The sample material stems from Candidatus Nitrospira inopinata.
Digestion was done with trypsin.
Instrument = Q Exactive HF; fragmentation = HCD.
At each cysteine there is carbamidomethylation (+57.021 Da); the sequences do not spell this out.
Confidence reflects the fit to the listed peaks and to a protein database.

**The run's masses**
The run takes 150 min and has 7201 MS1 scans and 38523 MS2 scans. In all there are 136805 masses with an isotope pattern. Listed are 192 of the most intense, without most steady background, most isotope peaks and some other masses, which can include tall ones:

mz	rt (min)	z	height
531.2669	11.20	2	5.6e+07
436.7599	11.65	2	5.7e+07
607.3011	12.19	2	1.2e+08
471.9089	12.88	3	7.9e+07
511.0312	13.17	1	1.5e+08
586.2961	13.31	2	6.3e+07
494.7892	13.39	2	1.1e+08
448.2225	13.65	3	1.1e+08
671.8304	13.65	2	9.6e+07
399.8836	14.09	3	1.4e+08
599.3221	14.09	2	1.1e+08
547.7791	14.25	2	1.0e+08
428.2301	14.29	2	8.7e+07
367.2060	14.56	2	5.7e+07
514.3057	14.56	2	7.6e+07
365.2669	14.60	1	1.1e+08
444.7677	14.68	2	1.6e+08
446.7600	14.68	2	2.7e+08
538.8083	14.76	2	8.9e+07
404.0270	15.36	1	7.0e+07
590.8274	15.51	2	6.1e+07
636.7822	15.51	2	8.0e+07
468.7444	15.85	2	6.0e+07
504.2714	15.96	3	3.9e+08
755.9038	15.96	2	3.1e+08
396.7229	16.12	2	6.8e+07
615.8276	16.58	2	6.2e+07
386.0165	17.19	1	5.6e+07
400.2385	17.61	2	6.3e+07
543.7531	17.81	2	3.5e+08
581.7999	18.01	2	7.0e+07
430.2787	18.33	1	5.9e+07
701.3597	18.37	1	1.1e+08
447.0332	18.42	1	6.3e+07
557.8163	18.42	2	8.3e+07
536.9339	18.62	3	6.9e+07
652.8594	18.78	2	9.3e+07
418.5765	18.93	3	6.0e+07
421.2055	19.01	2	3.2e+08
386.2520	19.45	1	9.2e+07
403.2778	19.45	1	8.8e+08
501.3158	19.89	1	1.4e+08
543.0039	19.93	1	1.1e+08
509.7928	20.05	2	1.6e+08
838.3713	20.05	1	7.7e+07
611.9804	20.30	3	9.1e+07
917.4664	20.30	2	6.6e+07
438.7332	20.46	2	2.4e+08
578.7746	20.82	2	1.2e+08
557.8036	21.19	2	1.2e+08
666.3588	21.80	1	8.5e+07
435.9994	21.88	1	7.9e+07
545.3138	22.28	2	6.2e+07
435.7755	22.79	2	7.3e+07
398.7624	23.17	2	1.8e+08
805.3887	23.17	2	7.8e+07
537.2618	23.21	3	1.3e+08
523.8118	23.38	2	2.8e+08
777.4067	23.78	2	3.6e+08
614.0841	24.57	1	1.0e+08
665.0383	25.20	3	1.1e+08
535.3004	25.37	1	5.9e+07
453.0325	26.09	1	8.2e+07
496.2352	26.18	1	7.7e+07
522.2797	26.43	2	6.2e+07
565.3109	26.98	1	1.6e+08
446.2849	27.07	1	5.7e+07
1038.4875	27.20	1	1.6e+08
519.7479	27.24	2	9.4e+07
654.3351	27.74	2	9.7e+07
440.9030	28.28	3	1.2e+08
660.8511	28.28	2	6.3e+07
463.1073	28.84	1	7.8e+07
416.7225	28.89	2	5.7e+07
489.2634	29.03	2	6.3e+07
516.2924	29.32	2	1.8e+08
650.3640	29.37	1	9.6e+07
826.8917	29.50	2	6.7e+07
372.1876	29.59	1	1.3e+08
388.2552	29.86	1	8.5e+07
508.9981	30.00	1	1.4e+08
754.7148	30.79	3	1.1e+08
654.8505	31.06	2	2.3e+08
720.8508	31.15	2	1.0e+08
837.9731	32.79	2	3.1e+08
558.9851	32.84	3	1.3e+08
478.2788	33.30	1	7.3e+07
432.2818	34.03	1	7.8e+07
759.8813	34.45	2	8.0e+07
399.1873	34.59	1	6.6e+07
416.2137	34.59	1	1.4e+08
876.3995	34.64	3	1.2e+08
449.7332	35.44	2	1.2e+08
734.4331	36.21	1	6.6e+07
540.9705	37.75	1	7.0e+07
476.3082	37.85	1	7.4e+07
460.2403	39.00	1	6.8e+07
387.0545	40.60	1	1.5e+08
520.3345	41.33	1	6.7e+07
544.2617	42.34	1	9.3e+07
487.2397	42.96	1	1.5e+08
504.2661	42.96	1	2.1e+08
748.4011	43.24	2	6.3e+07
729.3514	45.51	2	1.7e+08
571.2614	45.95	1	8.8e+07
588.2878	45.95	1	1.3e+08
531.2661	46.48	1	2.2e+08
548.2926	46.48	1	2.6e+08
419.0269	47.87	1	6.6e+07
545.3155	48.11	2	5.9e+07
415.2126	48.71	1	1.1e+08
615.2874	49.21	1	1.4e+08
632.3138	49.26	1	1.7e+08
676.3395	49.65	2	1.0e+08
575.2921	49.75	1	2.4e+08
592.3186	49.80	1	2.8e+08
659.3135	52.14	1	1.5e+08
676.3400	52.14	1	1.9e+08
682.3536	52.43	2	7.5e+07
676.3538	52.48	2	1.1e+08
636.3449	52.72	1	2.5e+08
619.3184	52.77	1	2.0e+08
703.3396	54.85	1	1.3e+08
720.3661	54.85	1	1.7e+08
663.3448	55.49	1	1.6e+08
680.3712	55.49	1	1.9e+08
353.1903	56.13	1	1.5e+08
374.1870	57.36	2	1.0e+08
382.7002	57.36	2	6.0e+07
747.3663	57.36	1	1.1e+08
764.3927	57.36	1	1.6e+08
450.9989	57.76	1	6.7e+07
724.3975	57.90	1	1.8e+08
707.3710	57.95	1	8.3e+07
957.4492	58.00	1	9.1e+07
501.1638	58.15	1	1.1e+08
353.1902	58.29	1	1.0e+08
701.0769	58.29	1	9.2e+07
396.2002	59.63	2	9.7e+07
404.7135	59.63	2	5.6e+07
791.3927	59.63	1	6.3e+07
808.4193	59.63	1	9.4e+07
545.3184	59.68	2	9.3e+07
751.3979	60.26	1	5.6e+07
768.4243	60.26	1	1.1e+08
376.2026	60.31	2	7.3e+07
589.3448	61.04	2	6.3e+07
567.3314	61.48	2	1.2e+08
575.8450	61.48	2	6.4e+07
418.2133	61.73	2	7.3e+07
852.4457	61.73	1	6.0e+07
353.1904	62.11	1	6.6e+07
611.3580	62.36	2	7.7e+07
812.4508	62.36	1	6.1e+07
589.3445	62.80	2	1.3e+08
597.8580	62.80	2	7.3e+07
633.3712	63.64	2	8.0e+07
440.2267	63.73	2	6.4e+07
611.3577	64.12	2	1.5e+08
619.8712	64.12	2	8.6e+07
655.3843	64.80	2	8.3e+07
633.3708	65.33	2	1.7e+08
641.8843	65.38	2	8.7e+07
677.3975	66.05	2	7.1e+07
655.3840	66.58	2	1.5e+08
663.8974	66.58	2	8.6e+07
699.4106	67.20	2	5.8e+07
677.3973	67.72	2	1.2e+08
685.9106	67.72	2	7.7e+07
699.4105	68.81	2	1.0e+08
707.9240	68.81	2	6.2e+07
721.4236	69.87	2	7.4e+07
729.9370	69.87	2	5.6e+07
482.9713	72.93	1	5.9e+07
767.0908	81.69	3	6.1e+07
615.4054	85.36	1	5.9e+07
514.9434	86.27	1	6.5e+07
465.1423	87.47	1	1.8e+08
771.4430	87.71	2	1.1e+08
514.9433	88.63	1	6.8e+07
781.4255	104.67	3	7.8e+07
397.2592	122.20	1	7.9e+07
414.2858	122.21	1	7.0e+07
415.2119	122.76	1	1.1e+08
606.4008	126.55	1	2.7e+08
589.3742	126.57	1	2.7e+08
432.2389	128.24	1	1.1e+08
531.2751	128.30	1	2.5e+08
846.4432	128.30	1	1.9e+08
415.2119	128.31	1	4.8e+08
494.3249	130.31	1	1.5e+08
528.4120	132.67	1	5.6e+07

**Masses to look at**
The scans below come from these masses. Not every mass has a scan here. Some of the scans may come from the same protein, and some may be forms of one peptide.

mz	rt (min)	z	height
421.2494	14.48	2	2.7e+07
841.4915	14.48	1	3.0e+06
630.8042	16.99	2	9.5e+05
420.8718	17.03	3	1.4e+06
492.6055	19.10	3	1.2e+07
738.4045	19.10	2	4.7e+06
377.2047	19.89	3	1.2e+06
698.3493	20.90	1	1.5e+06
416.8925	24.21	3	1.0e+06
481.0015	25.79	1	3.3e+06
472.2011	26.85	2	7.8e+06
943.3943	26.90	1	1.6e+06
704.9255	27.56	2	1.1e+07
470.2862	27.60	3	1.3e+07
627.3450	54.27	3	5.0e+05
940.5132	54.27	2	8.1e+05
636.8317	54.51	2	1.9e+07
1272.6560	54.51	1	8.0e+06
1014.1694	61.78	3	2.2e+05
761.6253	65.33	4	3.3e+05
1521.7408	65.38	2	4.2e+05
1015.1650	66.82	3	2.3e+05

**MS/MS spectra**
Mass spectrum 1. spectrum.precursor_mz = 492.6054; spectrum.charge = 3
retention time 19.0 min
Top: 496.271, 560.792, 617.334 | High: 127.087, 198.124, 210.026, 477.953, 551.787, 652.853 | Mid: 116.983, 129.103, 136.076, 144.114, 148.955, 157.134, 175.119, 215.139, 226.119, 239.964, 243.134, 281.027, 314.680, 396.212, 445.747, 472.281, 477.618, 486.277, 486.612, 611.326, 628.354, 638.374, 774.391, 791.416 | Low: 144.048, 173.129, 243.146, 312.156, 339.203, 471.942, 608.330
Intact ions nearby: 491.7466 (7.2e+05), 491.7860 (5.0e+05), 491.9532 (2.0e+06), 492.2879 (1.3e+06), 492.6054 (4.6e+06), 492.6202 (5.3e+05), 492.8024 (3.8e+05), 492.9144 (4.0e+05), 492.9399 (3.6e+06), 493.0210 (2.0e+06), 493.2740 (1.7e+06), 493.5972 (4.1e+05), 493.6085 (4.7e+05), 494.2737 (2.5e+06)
Ion assignments: [(136.08, "imm(Y)"), (144.11, "a1"), (175.12, "y1"), (215.14, "int IE-CO"), (226.12, "b2-NH3"), (243.13, "int IE"), (243.15, "b2"), (314.68, "y5²⁺"), (339.20, "b3-NH3"), (396.21, "y6²⁺"), (445.75, "y7²⁺"), (496.27, "y8²⁺"), (551.79, "y9-H2O²⁺"), (560.79, "y9²⁺"), (608.33, "y10-H2O²⁺"), (611.33, "y5-NH3"), (617.33, "y10²⁺"), (628.35, "y5"), (652.85, "y11²⁺"), (774.39, "y6-NH3"), (791.42, "y6")]
Leading candidate: K(carb)AIETVYPERAR - 0.70 / (carb)-KAIETVYPERAR - 0.20
Same sequence; the site is what is uncertain.

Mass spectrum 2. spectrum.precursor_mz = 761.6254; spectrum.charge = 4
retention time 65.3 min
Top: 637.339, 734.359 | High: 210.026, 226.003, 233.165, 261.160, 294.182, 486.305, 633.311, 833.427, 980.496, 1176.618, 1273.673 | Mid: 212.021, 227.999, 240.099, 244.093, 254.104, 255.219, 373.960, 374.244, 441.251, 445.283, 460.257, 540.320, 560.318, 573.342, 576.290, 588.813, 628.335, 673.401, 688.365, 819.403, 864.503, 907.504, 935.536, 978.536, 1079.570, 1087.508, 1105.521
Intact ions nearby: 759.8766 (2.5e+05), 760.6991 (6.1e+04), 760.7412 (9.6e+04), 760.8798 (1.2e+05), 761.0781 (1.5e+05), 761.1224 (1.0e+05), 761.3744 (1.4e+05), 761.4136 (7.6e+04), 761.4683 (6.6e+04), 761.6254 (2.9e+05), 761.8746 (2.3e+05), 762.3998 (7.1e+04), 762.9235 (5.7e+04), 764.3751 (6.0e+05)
Ion assignments: [(233.17, "a2"), (244.09, "int GAD"), (261.16, "b2"), (294.18, "int PPV"), (374.24, "b3"), (441.25, "int PPVF"), (445.28, "b4"), (540.32, "int PPVFV"), (573.34, "b6"), (576.29, "y4"), (588.81, "y10²⁺"), (628.34, "y11-H2O²⁺"), (633.31, "y5"), (637.34, "y11²⁺"), (688.37, "b7"), (734.36, "y6"), (833.43, "y7"), (980.50, "y8"), (1079.57, "y9"), (1087.51, "b12-H2O"), (1105.52, "b12"), (1176.62, "y10"), (1273.67, "y11")]
Leading candidate: FIIAGADSGN(deam)GTYAGDVGTPPVFVTGTNWR picked at isotope +2 - 0.90

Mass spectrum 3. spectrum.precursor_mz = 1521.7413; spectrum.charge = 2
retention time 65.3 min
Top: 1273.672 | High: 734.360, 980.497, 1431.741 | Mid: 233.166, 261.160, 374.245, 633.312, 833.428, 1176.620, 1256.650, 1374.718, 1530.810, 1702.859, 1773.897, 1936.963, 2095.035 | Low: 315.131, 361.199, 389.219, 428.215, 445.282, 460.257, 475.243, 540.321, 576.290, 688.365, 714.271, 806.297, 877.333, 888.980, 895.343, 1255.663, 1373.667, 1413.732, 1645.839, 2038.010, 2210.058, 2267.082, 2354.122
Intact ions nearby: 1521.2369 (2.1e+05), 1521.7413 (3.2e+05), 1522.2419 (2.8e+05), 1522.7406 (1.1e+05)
Ion assignments: [(233.17, "a2"), (261.16, "b2"), (315.13, "int AGAD"), (361.20, "y2"), (374.25, "b3"), (445.28, "b4"), (475.24, "y3"), (540.32, "int PPVFV"), (576.29, "y4"), (633.31, "y5"), (688.37, "b7"), (734.36, "y6"), (833.43, "y7"), (980.50, "y8"), (1176.62, "y10"), (1255.66, "y11-H2O"), (1256.65, "y11-NH3"), (1273.67, "y11"), (1374.72, "y12"), (1413.73, "y13-H2O"), (1431.74, "y13"), (1530.81, "y14"), (1645.84, "y15"), (1702.86, "y16"), (1773.90, "y17"), (1936.96, "y18"), (2038.01, "y19"), (2095.04, "y20"), (2210.06, "y21"), (2267.08, "y22"), (2354.12, "y23")]
Leading candidate: FIIAGADSGN(deam)GTYAGDVGTPPVFVTGTNWR picked at isotope +1 - 0.90

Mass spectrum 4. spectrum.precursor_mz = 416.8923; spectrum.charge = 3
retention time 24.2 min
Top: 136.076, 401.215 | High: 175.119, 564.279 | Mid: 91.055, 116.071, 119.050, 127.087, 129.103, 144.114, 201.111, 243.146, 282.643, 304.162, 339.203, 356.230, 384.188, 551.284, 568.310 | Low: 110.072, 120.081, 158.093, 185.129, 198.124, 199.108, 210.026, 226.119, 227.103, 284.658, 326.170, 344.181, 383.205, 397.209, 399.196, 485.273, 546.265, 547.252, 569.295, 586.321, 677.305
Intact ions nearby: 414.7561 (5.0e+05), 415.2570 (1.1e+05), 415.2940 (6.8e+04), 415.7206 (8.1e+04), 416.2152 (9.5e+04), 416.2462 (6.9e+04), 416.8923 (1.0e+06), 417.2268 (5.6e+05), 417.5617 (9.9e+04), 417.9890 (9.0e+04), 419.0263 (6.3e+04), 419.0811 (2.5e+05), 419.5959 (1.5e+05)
Ion assignments: [(136.08, "imm(Y)"), (144.11, "a1"), (158.09, "y1-NH3"), (175.12, "y1"), (185.13, "int AI"), (199.11, "int PE-CO"), (201.11, "y3²⁺"), (226.12, "b2-NH3"), (227.10, "int PE"), (243.15, "b2"), (282.64, "y4²⁺"), (284.66, "b5-H2O²⁺"), (304.16, "y2"), (326.17, "int IET-H2O"), (339.20, "b3-NH3"), (344.18, "int IET"), (356.23, "b3"), (383.21, "y3-H2O"), (384.19, "y3-NH3"), (401.22, "y3"), (485.27, "b4"), (546.27, "y4-H2O"), (547.25, "y4-NH3"), (564.28, "y4"), (568.31, "b5-H2O"), (569.30, "b5-NH3"), (586.32, "b5")]
Leading candidate: (carb)-KAIETVYPER - 0.70 / K(carb)AIETVYPER - 0.15 / anything else - 0.15
Same sequence; the site is what is uncertain.

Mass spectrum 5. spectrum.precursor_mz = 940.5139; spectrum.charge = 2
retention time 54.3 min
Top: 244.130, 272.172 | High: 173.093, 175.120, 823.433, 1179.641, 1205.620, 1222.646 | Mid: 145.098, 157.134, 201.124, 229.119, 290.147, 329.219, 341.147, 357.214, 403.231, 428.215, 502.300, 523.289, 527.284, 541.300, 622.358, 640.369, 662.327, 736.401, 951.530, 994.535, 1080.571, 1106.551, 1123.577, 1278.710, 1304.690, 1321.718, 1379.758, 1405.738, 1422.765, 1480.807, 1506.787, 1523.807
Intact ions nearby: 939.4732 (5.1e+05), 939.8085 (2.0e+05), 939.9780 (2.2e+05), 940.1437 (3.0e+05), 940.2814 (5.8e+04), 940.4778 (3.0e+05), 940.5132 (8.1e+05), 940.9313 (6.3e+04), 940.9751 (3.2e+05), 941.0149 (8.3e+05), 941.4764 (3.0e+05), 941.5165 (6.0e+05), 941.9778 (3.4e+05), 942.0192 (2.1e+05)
Ion assignments: [(145.10, "a2"), (173.09, "b2"), (175.12, "y1"), (201.12, "int TV"), (229.12, "int VE"), (244.13, "b3"), (290.15, "y2"), (329.22, "a4"), (357.21, "b4"), (403.23, "y3"), (502.30, "y4"), (541.30, "b6-H2O"), (640.37, "b7-H2O"), (736.40, "y6"), (823.43, "y7"), (994.54, "y8"), (1106.55, "y9-NH3"), (1123.58, "y9"), (1205.62, "y10-NH3"), (1222.65, "y10"), (1304.69, "y11-NH3"), (1321.72, "y11"), (1405.74, "y12-NH3"), (1422.77, "y12"), (1506.79, "y13-NH3"), (1523.81, "y13")]
Leading candidate: TAAITTVVEK(carb)SSFVIDR - 0.90

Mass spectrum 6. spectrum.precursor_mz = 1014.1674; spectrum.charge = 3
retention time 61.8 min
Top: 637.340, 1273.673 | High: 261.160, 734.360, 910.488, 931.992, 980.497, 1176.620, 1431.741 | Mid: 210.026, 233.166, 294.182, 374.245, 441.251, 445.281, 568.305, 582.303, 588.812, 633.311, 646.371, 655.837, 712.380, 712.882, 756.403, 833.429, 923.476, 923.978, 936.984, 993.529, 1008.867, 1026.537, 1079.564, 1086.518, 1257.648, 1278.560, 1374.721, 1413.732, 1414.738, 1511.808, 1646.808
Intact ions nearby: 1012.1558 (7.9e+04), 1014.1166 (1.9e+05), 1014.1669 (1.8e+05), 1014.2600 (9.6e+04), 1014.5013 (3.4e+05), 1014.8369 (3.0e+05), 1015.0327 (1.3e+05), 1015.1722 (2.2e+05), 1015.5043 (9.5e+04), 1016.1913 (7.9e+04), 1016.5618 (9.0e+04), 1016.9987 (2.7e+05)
Ion assignments: [(233.17, "a2"), (261.16, "b2"), (294.18, "int PPV"), (374.25, "b3"), (441.25, "int PPVF"), (445.28, "b4"), (588.81, "y10²⁺"), (633.31, "y5"), (637.34, "y11²⁺"), (734.36, "y6"), (833.43, "y7"), (980.50, "y8"), (1079.56, "y9"), (1086.52, "b12-H2O"), (1176.62, "y10"), (1273.67, "y11"), (1374.72, "y12"), (1413.73, "y13-H2O"), (1414.74, "y13-H2O 13C"), (1431.74, "y13")]
Leading candidate: FIIAGADSGNGTYAGDVGTPPVFVTGTNWR - 0.90

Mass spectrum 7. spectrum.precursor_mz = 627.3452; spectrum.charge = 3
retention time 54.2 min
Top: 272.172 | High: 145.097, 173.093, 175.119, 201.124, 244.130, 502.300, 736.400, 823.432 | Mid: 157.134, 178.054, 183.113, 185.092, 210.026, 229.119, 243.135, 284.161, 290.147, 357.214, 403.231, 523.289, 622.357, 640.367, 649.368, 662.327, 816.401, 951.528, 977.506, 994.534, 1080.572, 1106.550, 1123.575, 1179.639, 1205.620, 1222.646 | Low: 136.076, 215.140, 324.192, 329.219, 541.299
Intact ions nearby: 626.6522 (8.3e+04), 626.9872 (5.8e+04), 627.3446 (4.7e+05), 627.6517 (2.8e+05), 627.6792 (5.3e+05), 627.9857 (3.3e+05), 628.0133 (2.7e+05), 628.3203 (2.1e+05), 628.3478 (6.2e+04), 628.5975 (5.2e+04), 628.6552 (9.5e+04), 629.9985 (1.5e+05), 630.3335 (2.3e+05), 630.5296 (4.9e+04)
The same neutral mass as scan 5, at another charge and at about the same time. The peaks in common include that scan's y2, y3, y4, y6, y7, y8, y9 and y10.
Ion assignments: [(145.10, "a2"), (173.09, "b2"), (175.12, "y1"), (183.11, "int TV-H2O"), (201.12, "int TV"), (215.14, "int IT"), (229.12, "int VE"), (244.13, "b3"), (290.15, "y2"), (329.22, "a4"), (357.21, "b4"), (403.23, "y3"), (502.30, "y4"), (541.30, "b6-H2O"), (640.37, "b7-H2O"), (649.37, "y5"), (736.40, "y6"), (823.43, "y7"), (977.51, "y8-NH3"), (994.53, "y8"), (1106.55, "y9-NH3"), (1123.58, "y9"), (1205.62, "y10-NH3"), (1222.65, "y10")]
Leading candidate: TAAITTVVEK(carb)SSFVIDR - 0.90

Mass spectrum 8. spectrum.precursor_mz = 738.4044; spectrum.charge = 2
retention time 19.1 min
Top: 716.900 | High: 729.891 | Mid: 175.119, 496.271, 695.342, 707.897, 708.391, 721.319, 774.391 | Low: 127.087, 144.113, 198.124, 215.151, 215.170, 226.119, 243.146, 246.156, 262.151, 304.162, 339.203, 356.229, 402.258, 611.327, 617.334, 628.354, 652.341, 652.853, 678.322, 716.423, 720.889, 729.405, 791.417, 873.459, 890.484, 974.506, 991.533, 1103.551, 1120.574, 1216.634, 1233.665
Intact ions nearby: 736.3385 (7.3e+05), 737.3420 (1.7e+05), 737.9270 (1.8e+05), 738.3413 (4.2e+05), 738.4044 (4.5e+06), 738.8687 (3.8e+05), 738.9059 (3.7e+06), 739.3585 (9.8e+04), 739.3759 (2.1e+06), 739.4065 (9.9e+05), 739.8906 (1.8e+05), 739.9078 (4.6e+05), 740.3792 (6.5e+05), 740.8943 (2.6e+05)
Ion assignments: [(144.11, "a1"), (175.12, "y1"), (215.15, "a2"), (226.12, "b2-NH3"), (243.15, "b2"), (246.16, "y2"), (339.20, "b3-NH3"), (356.23, "b3"), (402.26, "y3"), (496.27, "y8²⁺"), (611.33, "y5-NH3"), (617.33, "y10²⁺"), (628.35, "y5"), (652.85, "y11²⁺"), (729.41, "prec-H2O²⁺"), (729.89, "prec-NH3²⁺"), (774.39, "y6-NH3"), (791.42, "y6"), (873.46, "y7-NH3"), (890.48, "y7"), (974.51, "y8-NH3"), (991.53, "y8"), (1103.55, "y9-NH3"), (1120.57, "y9"), (1216.63, "y10-NH3"), (1233.67, "y10")]
Leading candidate: (carb)-KAIETVYPERAR - 0.85 / K(carb)AIETVYPERAR - 0.05
Same sequence; the site is what is uncertain.

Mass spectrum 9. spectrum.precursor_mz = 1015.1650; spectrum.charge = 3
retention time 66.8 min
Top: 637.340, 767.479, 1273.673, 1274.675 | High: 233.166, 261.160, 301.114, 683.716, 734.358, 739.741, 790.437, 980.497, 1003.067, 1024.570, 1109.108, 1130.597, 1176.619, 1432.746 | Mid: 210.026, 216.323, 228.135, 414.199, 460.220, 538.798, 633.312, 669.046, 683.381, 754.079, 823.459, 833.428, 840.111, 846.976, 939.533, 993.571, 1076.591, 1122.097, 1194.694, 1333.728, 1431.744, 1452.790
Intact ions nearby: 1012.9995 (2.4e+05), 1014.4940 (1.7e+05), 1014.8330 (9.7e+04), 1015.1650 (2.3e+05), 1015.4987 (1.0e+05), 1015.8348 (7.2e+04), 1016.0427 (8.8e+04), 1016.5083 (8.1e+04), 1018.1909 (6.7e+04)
Ion assignments: [(233.17, "a2"), (261.16, "b2"), (633.31, "y5"), (637.34, "y11²⁺"), (734.36, "y6"), (833.43, "y7"), (980.50, "y8"), (1176.62, "y10"), (1273.67, "y11"), (1274.68, "y11 13C"), (1431.74, "y13"), (1432.75, "y13 13C")]
Leading candidate: FIIAGADSGN(deam)GTYAGDVGTPPVFVTGTNWR picked at isotope +2 - 0.90

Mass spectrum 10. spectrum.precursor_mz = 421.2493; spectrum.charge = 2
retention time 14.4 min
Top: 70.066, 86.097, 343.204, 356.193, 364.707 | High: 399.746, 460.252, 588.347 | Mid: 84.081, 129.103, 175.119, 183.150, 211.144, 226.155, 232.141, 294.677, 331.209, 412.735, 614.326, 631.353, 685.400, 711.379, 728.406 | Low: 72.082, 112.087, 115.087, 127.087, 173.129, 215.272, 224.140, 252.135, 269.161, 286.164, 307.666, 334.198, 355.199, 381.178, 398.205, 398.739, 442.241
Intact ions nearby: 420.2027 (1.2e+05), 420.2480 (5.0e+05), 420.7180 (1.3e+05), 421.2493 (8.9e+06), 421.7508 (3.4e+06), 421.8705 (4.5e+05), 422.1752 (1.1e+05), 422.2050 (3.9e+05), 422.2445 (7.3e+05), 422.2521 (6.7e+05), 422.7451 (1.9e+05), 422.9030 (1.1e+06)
Ion assignments: [(70.07, "imm(P)"), (72.08, "imm(V)"), (86.10, "imm(L/I)"), (112.09, "imm(R-NH3)"), (175.12, "y1"), (183.15, "a2"), (211.14, "b2"), (232.14, "y2"), (269.16, "int PK(carb)"), (307.67, "y5-NH3²⁺"), (331.21, "y3"), (356.19, "y6-NH3²⁺"), (364.71, "y6²⁺"), (398.21, "int PK(carb)E"), (412.74, "prec-NH3²⁺"), (442.24, "y4-H2O"), (460.25, "y4"), (614.33, "y5-NH3"), (631.35, "y5"), (711.38, "y6-NH3"), (728.41, "y6")]
Leading candidate: LPK(carb)EVGR - 0.90

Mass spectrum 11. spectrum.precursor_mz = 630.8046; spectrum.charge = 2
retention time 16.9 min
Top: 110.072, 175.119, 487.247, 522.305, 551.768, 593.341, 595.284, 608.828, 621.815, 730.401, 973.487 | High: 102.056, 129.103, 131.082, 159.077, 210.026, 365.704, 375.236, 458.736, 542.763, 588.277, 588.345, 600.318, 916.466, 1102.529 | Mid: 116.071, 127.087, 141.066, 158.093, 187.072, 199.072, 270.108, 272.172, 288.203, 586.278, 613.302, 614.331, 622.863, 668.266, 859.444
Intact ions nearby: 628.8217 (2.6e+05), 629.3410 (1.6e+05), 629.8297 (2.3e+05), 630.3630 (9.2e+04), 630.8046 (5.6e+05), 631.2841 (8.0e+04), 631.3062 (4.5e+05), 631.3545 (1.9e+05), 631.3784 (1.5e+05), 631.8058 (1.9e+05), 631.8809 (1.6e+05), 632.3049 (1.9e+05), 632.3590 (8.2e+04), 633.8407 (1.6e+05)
Ion assignments: [(102.06, "imm(E)"), (110.07, "imm(H)"), (131.08, "a2"), (141.07, "b2-H2O"), (158.09, "y1-NH3"), (159.08, "b2"), (175.12, "y1"), (187.07, "int EG"), (270.11, "b3-H2O"), (288.20, "y2"), (365.70, "y6²⁺"), (375.24, "y3"), (458.74, "y8²⁺"), (487.25, "y9²⁺"), (522.31, "y4"), (542.76, "y10-H2O²⁺"), (551.77, "y10²⁺"), (586.28, "y11-H2O²⁺"), (593.34, "y5"), (595.28, "y11²⁺"), (668.27, "b7"), (730.40, "y6"), (859.44, "y7"), (916.47, "y8"), (973.49, "y9"), (1102.53, "y10")]
Leading candidate: ASEGGEHAFSLR - 0.99

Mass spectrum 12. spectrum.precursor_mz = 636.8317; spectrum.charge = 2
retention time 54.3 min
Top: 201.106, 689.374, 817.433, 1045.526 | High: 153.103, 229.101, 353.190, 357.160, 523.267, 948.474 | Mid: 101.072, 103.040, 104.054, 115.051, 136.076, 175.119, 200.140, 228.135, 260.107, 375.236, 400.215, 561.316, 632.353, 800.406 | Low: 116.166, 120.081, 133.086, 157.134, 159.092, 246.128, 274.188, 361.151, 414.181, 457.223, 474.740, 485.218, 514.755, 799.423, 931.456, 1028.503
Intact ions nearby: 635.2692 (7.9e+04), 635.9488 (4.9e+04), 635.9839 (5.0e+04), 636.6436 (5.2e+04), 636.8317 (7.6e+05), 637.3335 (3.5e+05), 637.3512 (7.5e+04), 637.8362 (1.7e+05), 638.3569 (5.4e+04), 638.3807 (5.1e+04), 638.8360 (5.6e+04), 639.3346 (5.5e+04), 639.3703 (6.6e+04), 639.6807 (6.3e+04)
Ion assignments: [(101.07, "imm(Q)"), (104.05, "imm(M)"), (115.05, "b1"), (159.09, "imm(W)"), (175.12, "y1"), (200.14, "a2"), (201.11, "int PM-CO"), (228.14, "b2"), (229.10, "int PM"), (260.11, "int MQ"), (274.19, "y2"), (357.16, "int PMQ"), (375.24, "y3"), (400.22, "y7-H2O²⁺"), (414.18, "int PMQG"), (474.74, "y8²⁺"), (485.22, "int PMQGA"), (514.76, "y9-NH3²⁺"), (523.27, "y9²⁺"), (561.32, "y4"), (632.35, "y5"), (689.37, "y6"), (799.42, "y7-H2O"), (800.41, "y7-NH3"), (817.43, "y7"), (931.46, "y8-NH3"), (948.47, "y8"), (1028.50, "y9-NH3"), (1045.53, "y9")]
Leading candidate: (carb)-AIPMQGAWTVR - 0.85 / anything else - 0.15

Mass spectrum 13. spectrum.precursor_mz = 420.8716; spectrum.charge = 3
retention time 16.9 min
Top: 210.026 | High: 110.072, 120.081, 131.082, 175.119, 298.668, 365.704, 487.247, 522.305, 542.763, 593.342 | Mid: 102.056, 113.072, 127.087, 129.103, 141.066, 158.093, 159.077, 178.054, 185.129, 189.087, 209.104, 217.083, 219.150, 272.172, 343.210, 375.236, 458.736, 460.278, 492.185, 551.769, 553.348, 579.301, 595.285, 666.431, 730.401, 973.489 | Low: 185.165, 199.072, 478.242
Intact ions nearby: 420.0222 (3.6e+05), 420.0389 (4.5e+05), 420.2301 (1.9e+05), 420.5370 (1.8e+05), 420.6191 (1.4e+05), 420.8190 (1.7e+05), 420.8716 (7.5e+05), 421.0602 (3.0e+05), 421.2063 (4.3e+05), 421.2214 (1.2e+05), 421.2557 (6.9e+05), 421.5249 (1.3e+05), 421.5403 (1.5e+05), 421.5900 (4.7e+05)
The same neutral mass as scan 11, at another charge and at about the same time. Shared peaks include that scan's y5, y6, y6²⁺, y8²⁺, y9, y9²⁺, y10²⁺ and y11²⁺.
Ion assignments: [(102.06, "imm(E)"), (110.07, "imm(H)"), (120.08, "imm(F)"), (131.08, "a2"), (141.07, "b2-H2O"), (158.09, "y1-NH3"), (159.08, "b2"), (175.12, "y1"), (189.09, "int SE-CO"), (199.07, "int SE-H2O"), (209.10, "int HA"), (217.08, "int SE"), (365.70, "y6²⁺"), (375.24, "y3"), (458.74, "y8²⁺"), (478.24, "y9-H2O²⁺"), (487.25, "y9²⁺"), (522.31, "y4"), (542.76, "y10-H2O²⁺"), (551.77, "y10²⁺"), (593.34, "y5"), (595.29, "y11²⁺"), (730.40, "y6"), (973.49, "y9")]
Leading candidate: ASEGGEHAFSLR - 0.99

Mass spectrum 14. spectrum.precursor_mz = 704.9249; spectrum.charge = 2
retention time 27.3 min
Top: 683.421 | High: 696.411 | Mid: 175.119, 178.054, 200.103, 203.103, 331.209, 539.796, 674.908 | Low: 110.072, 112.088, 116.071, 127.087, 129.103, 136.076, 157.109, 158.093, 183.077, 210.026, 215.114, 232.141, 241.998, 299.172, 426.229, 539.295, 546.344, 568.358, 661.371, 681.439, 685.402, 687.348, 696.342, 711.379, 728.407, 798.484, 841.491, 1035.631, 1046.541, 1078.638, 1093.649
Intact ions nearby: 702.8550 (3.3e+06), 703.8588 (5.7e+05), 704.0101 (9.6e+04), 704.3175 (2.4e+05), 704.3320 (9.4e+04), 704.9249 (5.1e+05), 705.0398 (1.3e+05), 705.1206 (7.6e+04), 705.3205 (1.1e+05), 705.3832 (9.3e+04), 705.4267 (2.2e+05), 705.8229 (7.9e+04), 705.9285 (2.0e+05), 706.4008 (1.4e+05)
Compared with scan 10, the neutral mass is about 567.35 Da heavier. Shared peaks include that scan's y1, y2, y3 and y6.
Ion assignments: [(112.09, "imm(R-NH3)"), (157.11, "y1-H2O"), (158.09, "y1-NH3"), (175.12, "y1"), (183.08, "b2-NH3"), (200.10, "b2"), (215.11, "y2-NH3"), (232.14, "y2"), (299.17, "b3"), (331.21, "y3"), (568.36, "b5"), (681.44, "b6"), (696.41, "prec-NH3²⁺"), (711.38, "y6-NH3"), (728.41, "y6"), (841.49, "y7"), (1078.64, "b9"), (1093.65, "y9-NH3")]
Leading candidate: AQVLRLPK(carb)EVGR - 0.85 / anything else - 0.15

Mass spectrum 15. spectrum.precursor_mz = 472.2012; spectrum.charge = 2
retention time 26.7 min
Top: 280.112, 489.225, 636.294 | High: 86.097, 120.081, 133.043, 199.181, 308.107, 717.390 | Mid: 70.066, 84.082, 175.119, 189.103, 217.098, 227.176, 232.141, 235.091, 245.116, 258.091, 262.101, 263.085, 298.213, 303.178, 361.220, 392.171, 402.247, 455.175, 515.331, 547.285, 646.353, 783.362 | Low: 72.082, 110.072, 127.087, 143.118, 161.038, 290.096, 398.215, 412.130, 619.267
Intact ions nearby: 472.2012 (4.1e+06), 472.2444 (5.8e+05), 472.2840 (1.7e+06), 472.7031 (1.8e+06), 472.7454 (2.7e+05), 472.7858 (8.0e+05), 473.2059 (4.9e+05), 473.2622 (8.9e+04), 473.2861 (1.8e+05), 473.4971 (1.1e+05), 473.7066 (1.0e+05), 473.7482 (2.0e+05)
Ion assignments: [(70.07, "imm(P)"), (120.08, "imm(F)"), (133.04, "a1"), (175.12, "y1"), (232.14, "y2"), (245.12, "y4²⁺"), (258.09, "int PC"), (280.11, "a2"), (290.10, "b2-H2O"), (308.11, "b2"), (392.17, "y3"), (455.18, "b3"), (489.23, "y4"), (619.27, "y5-NH3"), (636.29, "y5"), (783.36, "y6")]
Leading candidate: CFFPCGR - 0.99
Probably co-isolated: LLAVADVSR [z=2] - b2 227.18, b3 298.21, y3 361.22, y5 547.29, y6 646.35, y7 717.39

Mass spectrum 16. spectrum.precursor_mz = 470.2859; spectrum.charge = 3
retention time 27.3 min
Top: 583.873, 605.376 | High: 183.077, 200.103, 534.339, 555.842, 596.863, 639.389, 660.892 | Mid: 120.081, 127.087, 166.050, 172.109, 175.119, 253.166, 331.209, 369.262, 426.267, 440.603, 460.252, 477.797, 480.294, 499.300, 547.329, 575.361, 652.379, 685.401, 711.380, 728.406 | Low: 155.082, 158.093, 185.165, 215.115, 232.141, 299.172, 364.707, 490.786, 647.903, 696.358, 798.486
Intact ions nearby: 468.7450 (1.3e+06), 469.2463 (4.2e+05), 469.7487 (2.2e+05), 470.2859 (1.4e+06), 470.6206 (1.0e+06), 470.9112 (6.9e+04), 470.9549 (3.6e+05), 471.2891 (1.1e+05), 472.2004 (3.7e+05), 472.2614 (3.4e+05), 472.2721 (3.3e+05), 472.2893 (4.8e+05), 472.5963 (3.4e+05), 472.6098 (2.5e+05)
The same neutral mass as scan 14, in a different charge state and at about the same time. Shared peaks include that scan's b2, b3, y1, y2, y3 and y6.
Ion assignments: [(158.09, "y1-NH3"), (172.11, "a2"), (175.12, "y1"), (183.08, "b2-NH3"), (200.10, "b2"), (215.12, "y2-NH3"), (232.14, "y2"), (299.17, "b3"), (331.21, "y3"), (364.71, "y6²⁺"), (369.26, "int VLR"), (460.25, "y4"), (490.79, "y8-NH3²⁺"), (499.30, "y8²⁺"), (547.33, "y9-NH3²⁺"), (555.84, "y9²⁺"), (596.86, "y10-NH3²⁺"), (605.38, "y10²⁺"), (660.89, "y11-NH3²⁺"), (711.38, "y6-NH3"), (728.41, "y6")]
Leading candidate: AQVLRLPK(carb)EVGR - 0.80 / anything else - 0.20

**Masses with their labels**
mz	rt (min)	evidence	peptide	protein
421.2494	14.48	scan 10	LPK(carb)EVGR	Uncharacterized protein (A0A0S4KTC6)
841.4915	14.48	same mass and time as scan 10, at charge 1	LPK(carb)EVGR	Uncharacterized protein (A0A0S4KTC6)
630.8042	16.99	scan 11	ASEGGEHAFSLR	Uncharacterized protein (A0A0S4KTC6)
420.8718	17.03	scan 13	ASEGGEHAFSLR	Uncharacterized protein (A0A0S4KTC6)
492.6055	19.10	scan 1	K(carb)AIETVYPERAR (site uncertain)	Uncharacterized protein (A0A0S4KTC6)
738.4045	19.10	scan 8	(carb)-KAIETVYPERAR (site uncertain)	Uncharacterized protein (A0A0S4KTC6)
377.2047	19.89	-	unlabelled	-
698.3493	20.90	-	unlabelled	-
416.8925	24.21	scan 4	(carb)-KAIETVYPER (site uncertain)	Uncharacterized protein (A0A0S4KTC6)
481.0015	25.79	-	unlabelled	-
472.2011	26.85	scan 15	CFFPCGR	Uncharacterized protein (A0A0S4KTC6)
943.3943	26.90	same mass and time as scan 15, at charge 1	CFFPCGR	Uncharacterized protein (A0A0S4KTC6)
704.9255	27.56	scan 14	AQVLRLPK(carb)EVGR	Uncharacterized protein (A0A0S4KTC6)
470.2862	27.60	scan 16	AQVLRLPK(carb)EVGR (uncertain)	Uncharacterized protein (A0A0S4KTC6), if the peptide is right
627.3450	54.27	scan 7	TAAITTVVEK(carb)SSFVIDR	Uncharacterized protein (A0A0S4KTC6)
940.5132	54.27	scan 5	TAAITTVVEK(carb)SSFVIDR	Uncharacterized protein (A0A0S4KTC6)
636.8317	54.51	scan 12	(carb)-AIPMQGAWTVR	Uncharacterized protein (A0A0S4KTC6)
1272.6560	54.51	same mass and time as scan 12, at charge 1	(carb)-AIPMQGAWTVR	Uncharacterized protein (A0A0S4KTC6)
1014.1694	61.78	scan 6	FIIAGADSGNGTYAGDVGTPPVFVTGTNWR	Uncharacterized protein (A0A0S4KTC6)
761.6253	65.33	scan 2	FIIAGADSGN(deam)GTYAGDVGTPPVFVTGTNWR picked at isotope +2	Uncharacterized protein (A0A0S4KTC6)
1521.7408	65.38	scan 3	FIIAGADSGN(deam)GTYAGDVGTPPVFVTGTNWR picked at isotope +1	Uncharacterized protein (A0A0S4KTC6)
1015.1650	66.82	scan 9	FIIAGADSGN(deam)GTYAGDVGTPPVFVTGTNWR picked at isotope +2	Uncharacterized protein (A0A0S4KTC6)

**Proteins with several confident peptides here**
- Scans 1, 2, 3, 4, 5, 6, 7, 8, 9, 10, 11, 12, 13, 14 and 15: 9 peptides of Uncharacterized protein (NITINOP_1582, A0A0S4KTC6, Candidatus Nitrospira). These scans cover residues 2-12, 24-53, 125-131, 153-164, 194-205 and 212-240 of its 725 residues. Scan 16 may belong here too.